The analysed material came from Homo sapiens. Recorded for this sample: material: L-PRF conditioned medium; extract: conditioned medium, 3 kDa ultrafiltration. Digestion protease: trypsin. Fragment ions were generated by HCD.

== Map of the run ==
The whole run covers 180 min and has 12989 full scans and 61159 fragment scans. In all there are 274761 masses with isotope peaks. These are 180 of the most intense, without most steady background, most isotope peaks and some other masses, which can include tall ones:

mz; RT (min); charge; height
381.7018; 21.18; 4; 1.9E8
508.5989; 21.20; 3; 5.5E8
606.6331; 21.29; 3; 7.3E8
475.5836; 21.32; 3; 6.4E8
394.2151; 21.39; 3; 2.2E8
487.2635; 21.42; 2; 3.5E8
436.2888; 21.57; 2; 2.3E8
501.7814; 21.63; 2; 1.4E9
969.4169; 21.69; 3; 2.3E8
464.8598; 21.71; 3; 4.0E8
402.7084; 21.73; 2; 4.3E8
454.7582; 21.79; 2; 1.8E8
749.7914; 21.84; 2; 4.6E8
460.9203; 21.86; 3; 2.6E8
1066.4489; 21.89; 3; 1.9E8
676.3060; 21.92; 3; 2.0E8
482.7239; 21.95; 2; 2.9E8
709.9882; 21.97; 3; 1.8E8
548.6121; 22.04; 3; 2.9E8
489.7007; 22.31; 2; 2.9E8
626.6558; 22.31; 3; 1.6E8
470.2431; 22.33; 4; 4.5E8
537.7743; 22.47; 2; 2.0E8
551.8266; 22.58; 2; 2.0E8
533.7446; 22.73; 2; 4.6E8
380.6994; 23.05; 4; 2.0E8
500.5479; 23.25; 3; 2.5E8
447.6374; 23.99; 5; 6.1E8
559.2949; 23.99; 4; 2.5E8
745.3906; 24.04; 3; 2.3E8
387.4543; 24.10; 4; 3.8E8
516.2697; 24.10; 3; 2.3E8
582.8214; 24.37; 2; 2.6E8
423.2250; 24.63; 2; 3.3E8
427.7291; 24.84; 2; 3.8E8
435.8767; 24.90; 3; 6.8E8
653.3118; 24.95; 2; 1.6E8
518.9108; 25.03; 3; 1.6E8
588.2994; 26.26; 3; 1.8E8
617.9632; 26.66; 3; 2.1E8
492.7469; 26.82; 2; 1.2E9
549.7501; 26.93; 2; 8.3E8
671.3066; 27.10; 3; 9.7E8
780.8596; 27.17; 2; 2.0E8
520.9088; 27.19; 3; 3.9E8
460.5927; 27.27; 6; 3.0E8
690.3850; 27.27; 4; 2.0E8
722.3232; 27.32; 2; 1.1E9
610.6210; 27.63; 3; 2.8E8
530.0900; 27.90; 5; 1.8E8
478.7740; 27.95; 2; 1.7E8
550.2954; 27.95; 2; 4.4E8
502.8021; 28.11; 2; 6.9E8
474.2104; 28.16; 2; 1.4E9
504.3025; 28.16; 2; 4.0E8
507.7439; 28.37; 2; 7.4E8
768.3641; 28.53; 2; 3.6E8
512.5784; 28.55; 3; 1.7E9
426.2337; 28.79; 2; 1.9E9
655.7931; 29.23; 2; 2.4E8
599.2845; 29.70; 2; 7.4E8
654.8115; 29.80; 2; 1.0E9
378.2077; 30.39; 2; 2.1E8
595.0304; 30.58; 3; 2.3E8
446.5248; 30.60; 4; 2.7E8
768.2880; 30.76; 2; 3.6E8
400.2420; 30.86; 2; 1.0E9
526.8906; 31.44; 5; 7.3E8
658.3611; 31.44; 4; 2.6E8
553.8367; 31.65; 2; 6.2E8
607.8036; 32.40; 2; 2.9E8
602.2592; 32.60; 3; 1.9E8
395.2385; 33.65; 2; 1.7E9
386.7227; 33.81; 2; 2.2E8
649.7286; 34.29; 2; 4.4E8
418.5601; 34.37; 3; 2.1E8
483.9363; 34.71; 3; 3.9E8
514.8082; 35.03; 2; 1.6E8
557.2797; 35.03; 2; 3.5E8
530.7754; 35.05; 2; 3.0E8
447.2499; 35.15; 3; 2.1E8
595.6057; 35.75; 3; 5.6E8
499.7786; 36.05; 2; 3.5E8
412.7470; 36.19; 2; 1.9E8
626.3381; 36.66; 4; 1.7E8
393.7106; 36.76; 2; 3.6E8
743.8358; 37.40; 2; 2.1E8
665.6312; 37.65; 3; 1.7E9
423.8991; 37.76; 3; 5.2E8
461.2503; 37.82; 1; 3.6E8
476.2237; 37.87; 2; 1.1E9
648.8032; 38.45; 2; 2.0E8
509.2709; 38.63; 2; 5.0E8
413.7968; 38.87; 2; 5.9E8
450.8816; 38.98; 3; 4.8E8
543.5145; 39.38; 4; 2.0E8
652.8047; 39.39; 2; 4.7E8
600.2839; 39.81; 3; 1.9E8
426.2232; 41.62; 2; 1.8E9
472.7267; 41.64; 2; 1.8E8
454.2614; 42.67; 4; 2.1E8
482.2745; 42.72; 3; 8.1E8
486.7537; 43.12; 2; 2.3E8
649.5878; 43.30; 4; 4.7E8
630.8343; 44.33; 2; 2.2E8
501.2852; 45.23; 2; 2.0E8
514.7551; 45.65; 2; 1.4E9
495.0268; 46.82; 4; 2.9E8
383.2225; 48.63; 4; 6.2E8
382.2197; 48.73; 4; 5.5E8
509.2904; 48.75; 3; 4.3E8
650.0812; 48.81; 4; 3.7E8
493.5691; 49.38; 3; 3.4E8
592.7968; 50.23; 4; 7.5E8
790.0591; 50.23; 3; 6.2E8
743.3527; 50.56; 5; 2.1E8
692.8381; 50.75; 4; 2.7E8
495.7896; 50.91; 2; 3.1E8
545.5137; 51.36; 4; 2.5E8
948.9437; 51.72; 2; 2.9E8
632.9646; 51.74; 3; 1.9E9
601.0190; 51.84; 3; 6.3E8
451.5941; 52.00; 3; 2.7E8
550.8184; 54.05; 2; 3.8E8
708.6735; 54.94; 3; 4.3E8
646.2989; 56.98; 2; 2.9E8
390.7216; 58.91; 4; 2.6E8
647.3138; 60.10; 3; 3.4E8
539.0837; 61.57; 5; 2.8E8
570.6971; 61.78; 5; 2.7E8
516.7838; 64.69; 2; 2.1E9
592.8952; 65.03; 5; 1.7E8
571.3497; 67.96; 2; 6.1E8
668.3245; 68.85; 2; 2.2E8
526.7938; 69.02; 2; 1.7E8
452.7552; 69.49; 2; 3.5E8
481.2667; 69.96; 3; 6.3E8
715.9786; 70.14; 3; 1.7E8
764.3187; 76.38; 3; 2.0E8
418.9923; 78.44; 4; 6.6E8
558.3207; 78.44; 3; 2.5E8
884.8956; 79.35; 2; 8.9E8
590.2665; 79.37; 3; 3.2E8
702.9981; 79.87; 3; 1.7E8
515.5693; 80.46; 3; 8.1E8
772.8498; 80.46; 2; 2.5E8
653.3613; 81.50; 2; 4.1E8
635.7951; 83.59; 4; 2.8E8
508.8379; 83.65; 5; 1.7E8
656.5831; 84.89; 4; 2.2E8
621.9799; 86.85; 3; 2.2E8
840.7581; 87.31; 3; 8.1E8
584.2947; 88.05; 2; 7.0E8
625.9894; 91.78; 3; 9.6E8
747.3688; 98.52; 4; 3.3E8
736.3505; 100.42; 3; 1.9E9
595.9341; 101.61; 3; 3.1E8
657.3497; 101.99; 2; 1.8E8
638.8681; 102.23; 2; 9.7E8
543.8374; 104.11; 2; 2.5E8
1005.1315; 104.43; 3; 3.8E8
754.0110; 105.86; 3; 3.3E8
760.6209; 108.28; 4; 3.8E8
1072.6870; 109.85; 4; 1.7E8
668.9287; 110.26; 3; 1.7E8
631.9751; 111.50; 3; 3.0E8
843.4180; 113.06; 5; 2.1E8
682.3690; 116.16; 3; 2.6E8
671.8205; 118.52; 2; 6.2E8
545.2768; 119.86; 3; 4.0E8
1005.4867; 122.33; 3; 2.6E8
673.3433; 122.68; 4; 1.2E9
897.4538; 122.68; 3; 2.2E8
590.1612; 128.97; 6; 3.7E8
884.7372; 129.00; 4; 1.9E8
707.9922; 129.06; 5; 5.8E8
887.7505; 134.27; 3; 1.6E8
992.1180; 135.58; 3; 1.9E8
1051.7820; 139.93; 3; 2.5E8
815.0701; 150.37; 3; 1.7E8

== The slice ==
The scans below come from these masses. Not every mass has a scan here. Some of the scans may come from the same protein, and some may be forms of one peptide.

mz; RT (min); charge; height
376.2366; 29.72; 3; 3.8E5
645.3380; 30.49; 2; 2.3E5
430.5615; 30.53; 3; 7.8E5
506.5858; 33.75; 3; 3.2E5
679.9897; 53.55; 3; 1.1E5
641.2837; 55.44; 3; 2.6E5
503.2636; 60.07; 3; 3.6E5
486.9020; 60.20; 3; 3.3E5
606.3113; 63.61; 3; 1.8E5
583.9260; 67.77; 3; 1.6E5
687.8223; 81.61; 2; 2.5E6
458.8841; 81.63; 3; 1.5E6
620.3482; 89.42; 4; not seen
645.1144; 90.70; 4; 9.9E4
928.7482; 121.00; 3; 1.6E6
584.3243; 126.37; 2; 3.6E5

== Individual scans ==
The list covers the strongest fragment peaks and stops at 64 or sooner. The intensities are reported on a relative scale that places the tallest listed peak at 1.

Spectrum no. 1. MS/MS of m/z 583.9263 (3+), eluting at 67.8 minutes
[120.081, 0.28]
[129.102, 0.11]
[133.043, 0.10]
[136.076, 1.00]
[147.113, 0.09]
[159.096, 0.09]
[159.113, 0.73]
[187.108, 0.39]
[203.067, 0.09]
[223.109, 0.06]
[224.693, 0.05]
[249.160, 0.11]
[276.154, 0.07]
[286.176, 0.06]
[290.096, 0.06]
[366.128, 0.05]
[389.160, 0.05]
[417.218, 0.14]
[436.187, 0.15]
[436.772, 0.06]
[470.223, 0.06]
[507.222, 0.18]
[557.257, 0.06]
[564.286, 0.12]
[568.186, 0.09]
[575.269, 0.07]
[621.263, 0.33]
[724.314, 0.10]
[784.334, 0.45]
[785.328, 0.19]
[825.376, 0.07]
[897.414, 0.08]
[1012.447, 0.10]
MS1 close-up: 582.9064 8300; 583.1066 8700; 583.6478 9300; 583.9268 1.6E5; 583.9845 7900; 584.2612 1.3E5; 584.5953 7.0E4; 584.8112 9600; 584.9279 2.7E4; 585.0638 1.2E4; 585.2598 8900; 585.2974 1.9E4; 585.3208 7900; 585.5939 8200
Identified fragments:
147.113 y(1)
276.154 y(2)
436.187 y(3)
507.222 y(4)
621.263 y(5)
784.334 y(6)
897.414 y(7)
1012.447 y(8)
187.108 b(2)
286.176 b(3)
575.269 b(6)
129.102 y(1)-H2O
470.223 b(5)-H2O
557.257 b(6)-H2O
159.113 a(2)
203.067 int SD
290.096 int SDS
366.128 int DSY
133.043 imm. C(cam)
136.076 imm. Y
Candidate: SVVSDSYDIYNAC(cam)EK
Assignment confidence: near certain

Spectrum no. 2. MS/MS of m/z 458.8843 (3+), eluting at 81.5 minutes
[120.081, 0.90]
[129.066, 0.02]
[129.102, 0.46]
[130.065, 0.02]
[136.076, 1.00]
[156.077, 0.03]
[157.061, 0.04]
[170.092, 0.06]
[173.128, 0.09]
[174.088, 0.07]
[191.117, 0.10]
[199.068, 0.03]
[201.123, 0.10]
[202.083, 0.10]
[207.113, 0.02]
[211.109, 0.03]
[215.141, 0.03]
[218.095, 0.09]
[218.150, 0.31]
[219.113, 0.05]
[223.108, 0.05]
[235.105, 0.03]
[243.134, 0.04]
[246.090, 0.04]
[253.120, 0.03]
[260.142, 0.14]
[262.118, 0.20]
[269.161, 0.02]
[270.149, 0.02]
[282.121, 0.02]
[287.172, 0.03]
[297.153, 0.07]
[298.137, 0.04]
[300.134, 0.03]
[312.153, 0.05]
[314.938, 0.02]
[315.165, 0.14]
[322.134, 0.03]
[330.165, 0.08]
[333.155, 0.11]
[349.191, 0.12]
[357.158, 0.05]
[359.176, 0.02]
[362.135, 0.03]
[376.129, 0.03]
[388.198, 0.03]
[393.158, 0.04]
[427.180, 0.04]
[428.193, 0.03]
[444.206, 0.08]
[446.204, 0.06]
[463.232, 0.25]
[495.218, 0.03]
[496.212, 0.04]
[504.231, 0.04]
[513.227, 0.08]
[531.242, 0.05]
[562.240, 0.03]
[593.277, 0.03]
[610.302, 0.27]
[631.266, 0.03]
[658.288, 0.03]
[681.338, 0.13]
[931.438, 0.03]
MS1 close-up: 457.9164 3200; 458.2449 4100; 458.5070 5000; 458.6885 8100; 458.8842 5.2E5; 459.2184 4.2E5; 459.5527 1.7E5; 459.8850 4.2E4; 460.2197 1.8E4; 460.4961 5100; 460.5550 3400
Identified fragments:
218.150 y(2)
349.191 y(3)
463.232 y(4)
610.302 y(5)
681.338 y(6)
931.438 y(8)
202.083 b(2)
315.165 b(3)
444.206 b(4)
531.242 b(5)
201.123 y(2)-NH3
446.204 y(4)-NH3
593.277 y(5)-NH3
297.153 b(3)-H2O
298.137 b(3)-NH3
427.180 b(4)-NH3
513.227 b(5)-H2O
174.088 a(2)
287.172 a(3)
191.117 int AF-CO
207.113 int YA-CO
218.095 int NM-CO
219.113 int AF
235.105 int YA
243.134 int LE
246.090 int NM
260.142 int MK
262.118 int FN
312.153 int SLE-H2O
330.165 int SLE
333.155 int AFN
393.158 int FNM
120.081 imm. F
136.076 imm. Y
Candidate: NSLESYAFNMKA
Assignment confidence: near certain

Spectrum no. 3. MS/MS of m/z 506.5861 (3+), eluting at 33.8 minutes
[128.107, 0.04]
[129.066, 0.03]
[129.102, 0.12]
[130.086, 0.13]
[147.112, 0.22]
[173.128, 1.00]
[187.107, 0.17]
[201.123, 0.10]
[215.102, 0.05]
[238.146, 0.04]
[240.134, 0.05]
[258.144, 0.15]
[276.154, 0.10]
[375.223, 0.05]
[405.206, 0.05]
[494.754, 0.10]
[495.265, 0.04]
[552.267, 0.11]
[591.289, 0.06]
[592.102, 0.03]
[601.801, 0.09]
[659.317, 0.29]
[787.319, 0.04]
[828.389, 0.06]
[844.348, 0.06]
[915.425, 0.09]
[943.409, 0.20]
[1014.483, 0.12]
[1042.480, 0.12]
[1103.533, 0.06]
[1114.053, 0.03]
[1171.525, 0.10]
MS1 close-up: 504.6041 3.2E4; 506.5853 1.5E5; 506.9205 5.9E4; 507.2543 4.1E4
Identified fragments:
147.112 y(1)
276.154 y(2)
375.223 y(3)
494.754 y(9)²⁺
1103.533 y(10)
552.267 y(10)²⁺
601.801 y(11)²⁺
659.317 y(12)²⁺
201.123 b(2)
129.102 y(1)-H2O
130.086 y(1)-NH3
258.144 y(2)-H2O
173.128 a(2)
187.107 int DV-CO
215.102 int DV
Candidate: SLDVDADRDGVVEK
Assignment confidence: near certain

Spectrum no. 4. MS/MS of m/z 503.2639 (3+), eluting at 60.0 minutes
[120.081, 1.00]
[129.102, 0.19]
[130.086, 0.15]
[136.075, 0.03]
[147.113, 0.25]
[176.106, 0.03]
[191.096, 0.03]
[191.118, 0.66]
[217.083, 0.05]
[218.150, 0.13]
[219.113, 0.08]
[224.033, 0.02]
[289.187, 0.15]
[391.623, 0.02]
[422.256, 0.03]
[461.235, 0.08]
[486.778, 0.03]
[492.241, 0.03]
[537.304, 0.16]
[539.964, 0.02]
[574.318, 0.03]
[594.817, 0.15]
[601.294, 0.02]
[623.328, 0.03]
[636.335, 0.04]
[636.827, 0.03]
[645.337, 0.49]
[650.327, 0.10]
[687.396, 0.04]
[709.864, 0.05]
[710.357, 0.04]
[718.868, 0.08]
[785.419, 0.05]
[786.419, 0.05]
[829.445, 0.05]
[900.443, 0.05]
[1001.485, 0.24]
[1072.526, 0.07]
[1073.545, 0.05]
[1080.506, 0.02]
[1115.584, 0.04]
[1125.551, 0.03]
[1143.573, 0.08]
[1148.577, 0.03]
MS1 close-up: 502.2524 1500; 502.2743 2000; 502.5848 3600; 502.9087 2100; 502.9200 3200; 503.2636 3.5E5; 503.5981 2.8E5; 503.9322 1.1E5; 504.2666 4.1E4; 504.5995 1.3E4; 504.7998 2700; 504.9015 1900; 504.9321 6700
Identified fragments:
147.113 y(1)
218.150 y(2)
289.187 y(3)
461.235 y(5)
574.318 y(6)
687.396 y(7)
422.256 y(8)²⁺
486.778 y(9)²⁺
537.304 y(10)²⁺
594.817 y(11)²⁺
645.337 y(12)²⁺
718.868 y(13)²⁺
219.113 b(2)
129.102 y(1)-H2O
130.086 y(1)-NH3
636.335 y(12)-H2O²⁺
709.864 y(13)-H2O²⁺
710.357 y(13)-NH3²⁺
601.294 b(11)-H2O²⁺
191.118 a(2)
217.083 int TD
120.081 imm. F
Candidate: AFTDTERLIGDAAK
Assignment confidence: near certain

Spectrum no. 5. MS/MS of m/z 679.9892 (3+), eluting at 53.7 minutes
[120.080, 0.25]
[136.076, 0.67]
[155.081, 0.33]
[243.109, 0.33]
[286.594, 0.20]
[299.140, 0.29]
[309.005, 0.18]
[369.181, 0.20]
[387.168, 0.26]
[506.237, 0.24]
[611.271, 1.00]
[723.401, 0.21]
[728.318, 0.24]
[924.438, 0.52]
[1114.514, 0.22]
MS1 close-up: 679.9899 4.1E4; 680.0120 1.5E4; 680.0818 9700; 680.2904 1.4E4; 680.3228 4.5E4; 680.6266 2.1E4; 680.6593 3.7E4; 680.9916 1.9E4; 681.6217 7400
Identified fragments:
243.109 y(2)
611.271 y(6)
1114.514 y(11)
728.318 b(6)
924.438 b(8)
299.140 a(2)
155.081 int PG
136.076 imm. Y
Candidate: YYGTKDPVPGYSVPAAEHS
Assignment confidence: toss-up

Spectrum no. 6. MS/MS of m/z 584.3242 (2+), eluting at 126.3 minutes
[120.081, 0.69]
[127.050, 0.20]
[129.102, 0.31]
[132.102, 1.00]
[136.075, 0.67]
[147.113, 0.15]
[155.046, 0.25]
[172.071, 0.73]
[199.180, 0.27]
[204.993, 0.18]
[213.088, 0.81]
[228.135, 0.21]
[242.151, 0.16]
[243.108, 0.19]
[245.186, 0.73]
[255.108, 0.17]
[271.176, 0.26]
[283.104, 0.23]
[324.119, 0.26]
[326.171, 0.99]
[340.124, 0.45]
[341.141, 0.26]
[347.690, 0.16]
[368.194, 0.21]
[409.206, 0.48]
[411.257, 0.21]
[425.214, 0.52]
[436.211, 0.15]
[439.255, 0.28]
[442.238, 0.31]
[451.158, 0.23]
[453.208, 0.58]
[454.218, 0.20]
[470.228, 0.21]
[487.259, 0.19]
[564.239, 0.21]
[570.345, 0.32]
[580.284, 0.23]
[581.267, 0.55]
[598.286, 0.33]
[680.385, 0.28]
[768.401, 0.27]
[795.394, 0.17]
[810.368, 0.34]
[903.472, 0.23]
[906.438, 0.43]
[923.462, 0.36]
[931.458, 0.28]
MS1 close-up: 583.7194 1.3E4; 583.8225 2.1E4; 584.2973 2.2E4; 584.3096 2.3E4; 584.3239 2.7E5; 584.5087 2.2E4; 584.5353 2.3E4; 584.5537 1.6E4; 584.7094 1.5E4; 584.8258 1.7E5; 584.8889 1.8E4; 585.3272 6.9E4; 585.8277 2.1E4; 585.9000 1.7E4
Identified fragments:
132.102 y(1)
245.186 y(2)
570.345 y(5)
172.071 b(2)
243.108 b(3)
470.228 b(6)
598.286 b(7)
810.368 b(9)
923.462 b(10)
680.385 y(6)-H2O
155.046 b(2)-NH3
283.104 b(4)-NH3
340.124 b(5)-NH3
453.208 b(6)-NH3
580.284 b(7)-H2O
581.267 b(7)-NH3
906.438 b(10)-NH3
442.238 a(6)
213.088 int PD
228.135 int GGI
242.151 int IQ
326.171 int PDL
439.255 int PDLL
Candidate: GNAGGIQPDLLI
Assignment confidence: near certain

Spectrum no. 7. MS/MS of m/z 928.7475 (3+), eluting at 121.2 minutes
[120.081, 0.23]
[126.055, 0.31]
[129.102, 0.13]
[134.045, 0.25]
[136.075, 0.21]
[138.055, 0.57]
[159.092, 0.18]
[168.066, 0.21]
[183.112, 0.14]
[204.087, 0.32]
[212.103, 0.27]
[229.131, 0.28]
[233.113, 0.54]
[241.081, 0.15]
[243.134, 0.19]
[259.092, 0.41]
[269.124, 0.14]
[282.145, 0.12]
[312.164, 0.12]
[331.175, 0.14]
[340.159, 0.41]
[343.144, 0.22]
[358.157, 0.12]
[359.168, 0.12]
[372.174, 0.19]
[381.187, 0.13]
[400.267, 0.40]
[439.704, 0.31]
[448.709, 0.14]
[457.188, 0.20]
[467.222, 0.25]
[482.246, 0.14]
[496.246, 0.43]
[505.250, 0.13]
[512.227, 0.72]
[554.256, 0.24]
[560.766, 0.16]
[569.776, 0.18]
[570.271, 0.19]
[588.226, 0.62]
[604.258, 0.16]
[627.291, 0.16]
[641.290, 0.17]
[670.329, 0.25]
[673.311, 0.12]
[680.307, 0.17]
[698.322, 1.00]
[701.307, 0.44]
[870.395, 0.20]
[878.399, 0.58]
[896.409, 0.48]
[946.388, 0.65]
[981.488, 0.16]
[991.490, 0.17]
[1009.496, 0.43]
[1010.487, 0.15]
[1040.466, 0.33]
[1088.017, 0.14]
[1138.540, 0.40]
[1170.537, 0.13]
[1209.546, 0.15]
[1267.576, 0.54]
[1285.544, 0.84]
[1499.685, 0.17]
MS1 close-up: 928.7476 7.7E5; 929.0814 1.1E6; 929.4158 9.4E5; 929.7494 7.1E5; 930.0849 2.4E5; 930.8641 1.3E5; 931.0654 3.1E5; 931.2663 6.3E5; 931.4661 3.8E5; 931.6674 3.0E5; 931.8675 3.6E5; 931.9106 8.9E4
Identified fragments:
134.045 y(1)
233.113 y(2)
1499.685 y(16)
343.144 b(4)
457.188 b(6)
588.226 b(7)
946.388 b(11)
1285.544 b(16)
212.103 int PGG
269.124 int PGGG
282.145 int PPS
340.159 int PGGGA
359.168 int PGGF
372.174 int IEE
467.222 int PPSGGA
120.081 imm. F
Candidate: GGMPGGMPGGFPGGGAPPSGGASSGPTIEEVD
Assignment confidence: toss-up

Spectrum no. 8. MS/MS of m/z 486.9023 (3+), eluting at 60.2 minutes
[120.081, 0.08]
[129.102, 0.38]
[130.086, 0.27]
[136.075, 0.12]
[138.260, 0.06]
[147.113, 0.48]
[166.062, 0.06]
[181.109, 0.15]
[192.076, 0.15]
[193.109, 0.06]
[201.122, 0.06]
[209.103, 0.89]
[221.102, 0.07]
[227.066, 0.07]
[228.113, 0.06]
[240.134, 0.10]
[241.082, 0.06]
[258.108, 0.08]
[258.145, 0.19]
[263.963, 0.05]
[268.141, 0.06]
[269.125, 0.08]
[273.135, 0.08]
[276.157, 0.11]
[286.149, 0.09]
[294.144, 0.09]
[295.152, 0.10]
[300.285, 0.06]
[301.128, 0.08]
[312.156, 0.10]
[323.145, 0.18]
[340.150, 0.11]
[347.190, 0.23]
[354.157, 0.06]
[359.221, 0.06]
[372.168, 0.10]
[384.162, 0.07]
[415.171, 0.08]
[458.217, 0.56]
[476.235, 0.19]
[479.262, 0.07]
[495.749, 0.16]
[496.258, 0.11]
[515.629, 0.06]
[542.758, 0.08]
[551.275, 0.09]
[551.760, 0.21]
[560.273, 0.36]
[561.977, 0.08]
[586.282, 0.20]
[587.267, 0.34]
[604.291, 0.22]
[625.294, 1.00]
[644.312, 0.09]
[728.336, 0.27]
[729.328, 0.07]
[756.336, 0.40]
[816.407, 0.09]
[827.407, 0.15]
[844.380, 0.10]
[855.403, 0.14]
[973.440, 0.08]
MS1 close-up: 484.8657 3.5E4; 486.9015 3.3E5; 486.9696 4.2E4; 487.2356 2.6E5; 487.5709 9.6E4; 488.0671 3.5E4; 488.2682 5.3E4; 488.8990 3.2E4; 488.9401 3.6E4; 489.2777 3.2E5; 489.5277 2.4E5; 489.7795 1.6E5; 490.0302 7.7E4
Identified fragments:
147.113 y(1)
276.157 y(2)
347.190 y(3)
476.235 y(4)
604.291 y(5)
495.749 y(8)²⁺
560.273 y(9)²⁺
227.066 b(2)
340.150 b(3)
625.294 b(5)
756.336 b(6)
855.403 b(7)
129.102 y(1)-H2O
130.086 y(1)-NH3
258.145 y(2)-H2O
458.217 y(4)-H2O
586.282 y(5)-H2O
587.267 y(5)-NH3
551.275 y(9)-H2O²⁺
551.760 y(9)-NH3²⁺
312.156 a(3)
728.336 a(6)
827.407 a(7)
258.108 int QE
268.141 int ER-H2O
286.149 int ER
Candidate: (pyro)-EDIERMVQEAEK
Assignment confidence: likely

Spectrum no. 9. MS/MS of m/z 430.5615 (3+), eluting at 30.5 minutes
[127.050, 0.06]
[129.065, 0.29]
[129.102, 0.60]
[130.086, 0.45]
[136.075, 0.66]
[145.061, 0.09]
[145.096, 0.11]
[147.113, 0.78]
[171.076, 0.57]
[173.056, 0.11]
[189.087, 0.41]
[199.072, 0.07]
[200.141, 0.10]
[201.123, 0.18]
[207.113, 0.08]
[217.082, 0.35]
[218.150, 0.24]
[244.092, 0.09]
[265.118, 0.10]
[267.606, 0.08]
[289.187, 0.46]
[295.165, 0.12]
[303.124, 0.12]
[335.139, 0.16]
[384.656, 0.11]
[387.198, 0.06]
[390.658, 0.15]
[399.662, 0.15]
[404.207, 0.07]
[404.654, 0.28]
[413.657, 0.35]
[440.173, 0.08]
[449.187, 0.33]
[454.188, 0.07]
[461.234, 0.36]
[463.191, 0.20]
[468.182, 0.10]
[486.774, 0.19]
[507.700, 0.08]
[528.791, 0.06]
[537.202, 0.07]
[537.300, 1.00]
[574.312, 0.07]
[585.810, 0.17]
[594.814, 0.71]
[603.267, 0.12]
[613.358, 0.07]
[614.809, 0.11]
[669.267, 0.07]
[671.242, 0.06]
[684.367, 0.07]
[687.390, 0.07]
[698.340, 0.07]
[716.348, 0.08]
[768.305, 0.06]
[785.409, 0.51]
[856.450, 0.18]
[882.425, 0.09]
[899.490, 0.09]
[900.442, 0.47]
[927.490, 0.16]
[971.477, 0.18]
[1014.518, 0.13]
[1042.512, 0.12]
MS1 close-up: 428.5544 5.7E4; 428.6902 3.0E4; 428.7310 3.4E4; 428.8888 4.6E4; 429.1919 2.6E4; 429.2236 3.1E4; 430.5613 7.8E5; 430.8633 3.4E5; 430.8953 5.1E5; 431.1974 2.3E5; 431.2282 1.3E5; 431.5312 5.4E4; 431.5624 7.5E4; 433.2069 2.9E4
Relative to scan 4, this peptide measures about 218.11 Da lighter. Recurring here: scan 4's y(1), y(2), y(3), y(5), y(6), y(9)²⁺, y(10)²⁺ and y(11)²⁺.
Identified fragments:
147.113 y(1)
218.150 y(2)
289.187 y(3)
145.096 y(3)²⁺
404.207 y(4)
461.234 y(5)
574.312 y(6)
486.774 y(9)²⁺
537.300 y(10)²⁺
594.814 y(11)²⁺
217.082 b(2)
603.267 b(5)
716.348 b(6)
129.102 y(1)-H2O
130.086 y(1)-NH3
201.123 y(2)-NH3
528.791 y(10)-NH3²⁺
585.810 y(11)-H2O²⁺
199.072 b(2)-H2O
698.340 b(6)-H2O
189.087 a(2)
145.061 int GD-CO
173.056 int GD
244.092 int GDA
387.198 int TER
Candidate: TDTERLIGDAAK
Assignment confidence: near certain

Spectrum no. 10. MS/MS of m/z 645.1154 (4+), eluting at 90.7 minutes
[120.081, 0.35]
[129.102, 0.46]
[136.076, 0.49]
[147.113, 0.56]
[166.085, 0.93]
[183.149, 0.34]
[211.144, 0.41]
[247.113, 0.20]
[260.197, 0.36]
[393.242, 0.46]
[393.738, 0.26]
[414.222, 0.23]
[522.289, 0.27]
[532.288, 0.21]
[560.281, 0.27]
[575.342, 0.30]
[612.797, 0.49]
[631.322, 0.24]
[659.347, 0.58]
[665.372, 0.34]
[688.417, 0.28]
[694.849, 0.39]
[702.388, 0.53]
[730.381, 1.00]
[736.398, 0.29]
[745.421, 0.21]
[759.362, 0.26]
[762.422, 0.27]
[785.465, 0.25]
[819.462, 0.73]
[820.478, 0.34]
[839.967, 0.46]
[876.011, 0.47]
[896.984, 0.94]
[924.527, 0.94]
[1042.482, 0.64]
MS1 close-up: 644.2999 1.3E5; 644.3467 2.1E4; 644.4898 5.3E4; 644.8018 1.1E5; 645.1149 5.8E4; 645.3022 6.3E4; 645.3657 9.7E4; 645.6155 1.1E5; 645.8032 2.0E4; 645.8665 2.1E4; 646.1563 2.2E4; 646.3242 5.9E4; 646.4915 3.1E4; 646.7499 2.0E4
Identified fragments:
147.113 y(1)
260.197 y(2)
575.342 y(5)
688.417 y(6)
785.465 y(7)
393.242 y(7)²⁺
522.289 y(10)²⁺
819.462 y(15)²⁺
876.011 y(16)²⁺
924.527 y(17)²⁺
659.347 b(6)
730.381 b(7)
414.222 b(8)²⁺
839.967 b(16)²⁺
896.984 b(17)²⁺
129.102 y(1)-H2O
702.388 a(7)
183.149 int PL-CO
211.144 int PL
Candidate: VSRSTQAPLIIRPDSGNPLDTVLK
Assignment confidence: very likely

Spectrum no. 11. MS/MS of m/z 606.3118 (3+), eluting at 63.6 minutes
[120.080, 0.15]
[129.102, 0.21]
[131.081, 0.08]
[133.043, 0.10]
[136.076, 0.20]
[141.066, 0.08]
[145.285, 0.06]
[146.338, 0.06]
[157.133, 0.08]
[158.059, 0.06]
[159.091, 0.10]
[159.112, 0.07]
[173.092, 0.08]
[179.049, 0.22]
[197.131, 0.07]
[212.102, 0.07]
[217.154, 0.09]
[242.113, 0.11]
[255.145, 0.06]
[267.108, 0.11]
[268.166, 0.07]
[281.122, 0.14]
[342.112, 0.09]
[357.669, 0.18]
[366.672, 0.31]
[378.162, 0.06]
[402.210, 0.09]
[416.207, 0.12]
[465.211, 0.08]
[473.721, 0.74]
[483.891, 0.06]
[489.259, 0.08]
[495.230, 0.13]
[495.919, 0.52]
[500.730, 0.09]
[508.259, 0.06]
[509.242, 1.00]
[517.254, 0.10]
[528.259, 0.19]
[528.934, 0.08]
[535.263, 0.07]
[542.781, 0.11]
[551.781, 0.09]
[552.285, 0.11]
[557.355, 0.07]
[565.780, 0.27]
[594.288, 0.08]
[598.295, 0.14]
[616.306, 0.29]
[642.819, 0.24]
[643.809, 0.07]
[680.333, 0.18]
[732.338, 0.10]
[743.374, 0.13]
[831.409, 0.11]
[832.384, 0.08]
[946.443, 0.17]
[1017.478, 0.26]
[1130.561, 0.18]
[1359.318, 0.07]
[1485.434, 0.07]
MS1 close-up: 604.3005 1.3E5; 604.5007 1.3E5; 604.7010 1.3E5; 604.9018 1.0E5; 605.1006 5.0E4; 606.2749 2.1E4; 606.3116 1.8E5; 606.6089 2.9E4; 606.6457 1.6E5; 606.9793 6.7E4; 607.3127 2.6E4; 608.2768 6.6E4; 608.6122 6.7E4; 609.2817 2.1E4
Identified fragments: no ion series assigned
Candidate: no peptide assigned

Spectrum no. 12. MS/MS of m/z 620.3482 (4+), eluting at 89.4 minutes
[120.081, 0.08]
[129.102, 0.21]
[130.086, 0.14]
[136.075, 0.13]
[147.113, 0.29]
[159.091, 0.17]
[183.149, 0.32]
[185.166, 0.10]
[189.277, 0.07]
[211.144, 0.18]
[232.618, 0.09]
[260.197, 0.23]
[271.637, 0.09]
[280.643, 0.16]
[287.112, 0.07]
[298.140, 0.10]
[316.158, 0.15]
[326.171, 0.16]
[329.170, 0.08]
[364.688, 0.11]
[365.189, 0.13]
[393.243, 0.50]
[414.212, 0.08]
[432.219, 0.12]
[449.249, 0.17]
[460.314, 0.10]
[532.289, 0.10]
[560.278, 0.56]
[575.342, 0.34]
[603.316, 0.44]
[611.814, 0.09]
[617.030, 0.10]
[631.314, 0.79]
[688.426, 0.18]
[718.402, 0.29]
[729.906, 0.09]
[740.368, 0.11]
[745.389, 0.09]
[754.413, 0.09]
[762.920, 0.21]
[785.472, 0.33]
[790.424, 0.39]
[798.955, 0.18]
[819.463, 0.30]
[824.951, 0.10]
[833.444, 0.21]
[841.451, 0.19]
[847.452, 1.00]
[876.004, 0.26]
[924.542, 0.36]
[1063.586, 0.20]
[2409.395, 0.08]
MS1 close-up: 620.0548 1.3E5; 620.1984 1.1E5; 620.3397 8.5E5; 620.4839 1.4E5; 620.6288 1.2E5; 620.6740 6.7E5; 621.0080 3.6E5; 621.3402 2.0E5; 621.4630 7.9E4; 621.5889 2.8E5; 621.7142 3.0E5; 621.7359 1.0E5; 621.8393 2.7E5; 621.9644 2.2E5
Relative to scan 10, the neutral mass is about 99.07 Da lighter. Shared peaks include that scan's y(2), y(5), y(6), y(7), y(7)²⁺, y(15)²⁺, y(16)²⁺ and y(17)²⁺. Moved by the same mass, divided by the ion's charge: scan 10's b(6) to 560.278 (b(5) here), b(7) to 631.314 (b(6) here), b(8)²⁺ to 364.688 (b(7)²⁺ here), b(16)²⁺ to 790.424 (b(15)²⁺ here), b(17)²⁺ to 847.452 (b(16)²⁺ here).
Identified fragments:
147.113 y(1)
260.197 y(2)
460.314 y(4)
575.342 y(5)
688.426 y(6)
785.472 y(7)
393.243 y(7)²⁺
762.920 y(14)²⁺
819.463 y(15)²⁺
876.004 y(16)²⁺
924.542 y(17)²⁺
432.219 b(4)
560.278 b(5)
280.643 b(5)²⁺
631.314 b(6)
316.158 b(6)²⁺
364.688 b(7)²⁺
841.451 b(8)
718.402 b(13)²⁺
790.424 b(15)²⁺
847.452 b(16)²⁺
129.102 y(1)-H2O
130.086 y(1)-NH3
754.413 y(14)-NH3²⁺
414.212 b(4)-H2O
271.637 b(5)-H2O²⁺
603.316 a(6)
183.149 int PL-CO
211.144 int PL
326.171 int PLD
Candidate: SRSTQAPLIIRPDSGNPLDTVLK
Assignment confidence: near certain

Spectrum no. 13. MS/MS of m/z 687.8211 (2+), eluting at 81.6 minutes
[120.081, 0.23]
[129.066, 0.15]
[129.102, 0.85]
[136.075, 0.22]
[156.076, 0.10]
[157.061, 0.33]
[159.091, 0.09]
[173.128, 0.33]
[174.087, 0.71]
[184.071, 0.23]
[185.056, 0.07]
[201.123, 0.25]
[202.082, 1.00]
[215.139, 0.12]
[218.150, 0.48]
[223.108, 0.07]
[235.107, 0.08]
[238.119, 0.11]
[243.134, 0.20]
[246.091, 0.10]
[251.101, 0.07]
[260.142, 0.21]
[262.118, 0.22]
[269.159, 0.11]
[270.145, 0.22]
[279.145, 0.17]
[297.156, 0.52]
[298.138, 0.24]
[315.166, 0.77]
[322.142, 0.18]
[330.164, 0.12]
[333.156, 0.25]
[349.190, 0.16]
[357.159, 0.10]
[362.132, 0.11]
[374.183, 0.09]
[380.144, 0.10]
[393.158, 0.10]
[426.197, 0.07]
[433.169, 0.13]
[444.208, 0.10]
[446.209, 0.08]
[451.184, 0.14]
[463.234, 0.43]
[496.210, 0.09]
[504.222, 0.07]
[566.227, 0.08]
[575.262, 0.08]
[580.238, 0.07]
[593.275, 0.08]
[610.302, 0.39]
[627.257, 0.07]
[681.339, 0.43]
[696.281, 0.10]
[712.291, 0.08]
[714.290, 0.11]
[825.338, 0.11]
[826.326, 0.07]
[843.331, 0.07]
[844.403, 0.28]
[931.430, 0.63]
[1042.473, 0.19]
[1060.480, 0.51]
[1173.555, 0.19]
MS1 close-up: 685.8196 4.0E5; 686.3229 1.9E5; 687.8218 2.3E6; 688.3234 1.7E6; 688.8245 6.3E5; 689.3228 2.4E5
The same neutral mass as scan 2, at another charge and at about the same time. Recurring here: scan 2's b(3), b(4), y(2), y(3), y(4), y(5), y(6) and y(8).
Identified fragments:
218.150 y(2)
349.190 y(3)
463.234 y(4)
610.302 y(5)
681.339 y(6)
844.403 y(7)
931.430 y(8)
1060.480 y(9)
1173.555 y(10)
202.082 b(2)
315.166 b(3)
444.208 b(4)
201.123 y(2)-NH3
446.209 y(4)-NH3
593.275 y(5)-NH3
1042.473 y(9)-H2O
184.071 b(2)-H2O
185.056 b(2)-NH3
297.156 b(3)-H2O
298.138 b(3)-NH3
426.197 b(4)-H2O
174.087 a(2)
215.139 int LE-CO
223.108 int SY-CO
235.107 int YA
243.134 int LE
246.091 int NM
251.101 int SY
260.142 int MK
262.118 int FN
322.142 int SYA
330.164 int SLE
333.156 int AFN
362.132 int ESY-H2O
374.183 int NMK
380.144 int ESY
393.158 int FNM
451.184 int ESYA
120.081 imm. F
136.075 imm. Y
Candidate: NSLESYAFNMKA
Assignment confidence: near certain

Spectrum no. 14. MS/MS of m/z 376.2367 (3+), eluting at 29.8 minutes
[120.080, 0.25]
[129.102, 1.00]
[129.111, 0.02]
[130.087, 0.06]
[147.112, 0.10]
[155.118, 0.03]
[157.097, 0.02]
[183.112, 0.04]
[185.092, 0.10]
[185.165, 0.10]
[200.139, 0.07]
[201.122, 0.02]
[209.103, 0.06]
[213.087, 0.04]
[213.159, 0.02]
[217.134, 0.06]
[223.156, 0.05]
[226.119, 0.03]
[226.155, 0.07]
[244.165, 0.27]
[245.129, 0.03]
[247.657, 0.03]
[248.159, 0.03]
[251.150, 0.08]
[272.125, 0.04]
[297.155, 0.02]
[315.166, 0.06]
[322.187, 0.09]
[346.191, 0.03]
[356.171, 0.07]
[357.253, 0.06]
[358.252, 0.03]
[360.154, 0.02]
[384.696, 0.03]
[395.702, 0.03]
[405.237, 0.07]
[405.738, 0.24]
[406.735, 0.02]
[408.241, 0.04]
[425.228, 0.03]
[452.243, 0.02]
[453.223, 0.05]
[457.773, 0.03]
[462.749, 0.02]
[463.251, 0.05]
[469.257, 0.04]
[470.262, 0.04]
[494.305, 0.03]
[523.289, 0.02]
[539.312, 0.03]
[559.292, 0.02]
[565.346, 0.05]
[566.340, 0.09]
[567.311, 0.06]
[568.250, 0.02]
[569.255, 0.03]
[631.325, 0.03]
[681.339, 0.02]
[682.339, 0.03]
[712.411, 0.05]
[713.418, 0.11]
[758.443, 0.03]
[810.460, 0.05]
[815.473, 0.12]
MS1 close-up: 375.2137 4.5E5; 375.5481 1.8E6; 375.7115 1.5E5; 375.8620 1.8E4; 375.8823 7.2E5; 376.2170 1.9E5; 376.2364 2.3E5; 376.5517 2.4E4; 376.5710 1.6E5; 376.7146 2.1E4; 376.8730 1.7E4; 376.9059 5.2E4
Identified fragments:
147.112 y(1)
244.165 y(2)
357.253 y(3)
758.443 y(7)
815.473 y(8)
408.241 y(8)²⁺
457.773 y(9)²⁺
213.159 b(2)
129.102 y(1)-H2O
130.087 y(1)-NH3
226.155 y(2)-H2O
185.165 a(2)
Candidate: VLVGGSTRIPK
Assignment confidence: near certain

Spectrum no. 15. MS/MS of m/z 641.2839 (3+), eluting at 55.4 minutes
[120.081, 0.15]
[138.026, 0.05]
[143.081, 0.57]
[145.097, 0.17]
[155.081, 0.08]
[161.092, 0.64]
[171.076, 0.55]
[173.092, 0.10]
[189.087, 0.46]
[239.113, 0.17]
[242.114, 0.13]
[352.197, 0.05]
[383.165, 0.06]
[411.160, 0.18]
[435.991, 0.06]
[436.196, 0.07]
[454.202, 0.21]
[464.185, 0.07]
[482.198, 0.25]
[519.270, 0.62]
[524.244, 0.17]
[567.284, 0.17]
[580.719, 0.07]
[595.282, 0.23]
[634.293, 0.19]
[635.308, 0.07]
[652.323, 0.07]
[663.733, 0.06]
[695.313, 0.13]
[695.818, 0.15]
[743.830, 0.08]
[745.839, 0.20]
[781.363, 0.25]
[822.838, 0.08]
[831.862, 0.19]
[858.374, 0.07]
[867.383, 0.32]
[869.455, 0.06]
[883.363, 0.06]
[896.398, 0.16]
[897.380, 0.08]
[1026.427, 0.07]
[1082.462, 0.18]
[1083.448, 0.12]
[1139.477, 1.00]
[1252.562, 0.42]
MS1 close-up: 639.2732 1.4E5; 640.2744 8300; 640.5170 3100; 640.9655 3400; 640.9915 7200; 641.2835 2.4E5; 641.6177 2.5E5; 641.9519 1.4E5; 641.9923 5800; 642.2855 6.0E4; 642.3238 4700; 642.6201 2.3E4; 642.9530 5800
Identified fragments:
519.270 y(4)
634.293 y(5)
781.363 y(6)
896.398 y(7)
1082.462 y(9)
1139.477 y(10)
1252.562 y(11)
695.313 y(12)²⁺
745.839 y(13)²⁺
831.862 y(15)²⁺
867.383 y(16)²⁺
189.087 b(2)
858.374 y(16)-H2O²⁺
171.076 b(2)-H2O
242.114 b(3)-H2O
161.092 a(2)
145.097 int TA-CO
155.081 int TA-H2O
173.092 int TA
239.113 int TH
352.197 int THL
411.160 int GDTH
120.081 imm. F
695.818 y(12)²⁺ M+1
Candidate: STAGDTHLGGEDFDNRMV
Assignment confidence: near certain

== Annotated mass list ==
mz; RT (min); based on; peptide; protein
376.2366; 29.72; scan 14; VLVGGSTRIPK; HSPA8 (or a close relative)
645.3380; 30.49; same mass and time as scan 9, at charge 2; TDTERLIGDAAK; HSPA8 (or a close relative)
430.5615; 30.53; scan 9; TDTERLIGDAAK; HSPA8 (or a close relative)
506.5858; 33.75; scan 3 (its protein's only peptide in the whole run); SLDVDADRDGVVEK; PADI2 (rests on one peptide)
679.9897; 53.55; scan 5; YYGTKDPVPGYSVPAAEHS (uncertain); NAMPT, if the peptide is right
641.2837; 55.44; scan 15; STAGDTHLGGEDFDNRMV; HSPA8 (or a close relative)
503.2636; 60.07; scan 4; AFTDTERLIGDAAK; HSPA8 (or a close relative)
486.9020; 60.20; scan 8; (pyro)-EDIERMVQEAEK (uncertain); HSPA8, if the peptide is right
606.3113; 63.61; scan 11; not assigned; -
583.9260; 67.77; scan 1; SVVSDSYDIYNAC(cam)EK; NAMPT
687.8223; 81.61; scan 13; NSLESYAFNMKA; HSPA8
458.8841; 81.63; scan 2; NSLESYAFNMKA; HSPA8
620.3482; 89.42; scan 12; SRSTQAPLIIRPDSGNPLDTVLK; NAMPT
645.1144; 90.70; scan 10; VSRSTQAPLIIRPDSGNPLDTVLK; NAMPT
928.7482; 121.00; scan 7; GGMPGGMPGGFPGGGAPPSGGASSGPTIEEVD (uncertain); HSPA8, if the peptide is right
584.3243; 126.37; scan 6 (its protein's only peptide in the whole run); GNAGGIQPDLLI; NAXE (rests on one peptide)

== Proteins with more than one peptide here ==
- Scans 1, 10 and 12: 3 peptides of Nicotinamide phosphoribosyltransferase (NAMPT, P43490). These scans cover residues 275-289 and 300-323 of its 491 residues. Scan 5 may belong here too.
- Scans 2, 4, 9, 13, 14 and 15: 5 peptides of Heat shock cognate 71 kDa protein (HSPA8, P11142). These scans cover residues 43-56, 221-238, 335-345 and 540-551 of its 646 residues. 4 of the peptides could also come from a close relative. Scans 7 and 8 may belong here too.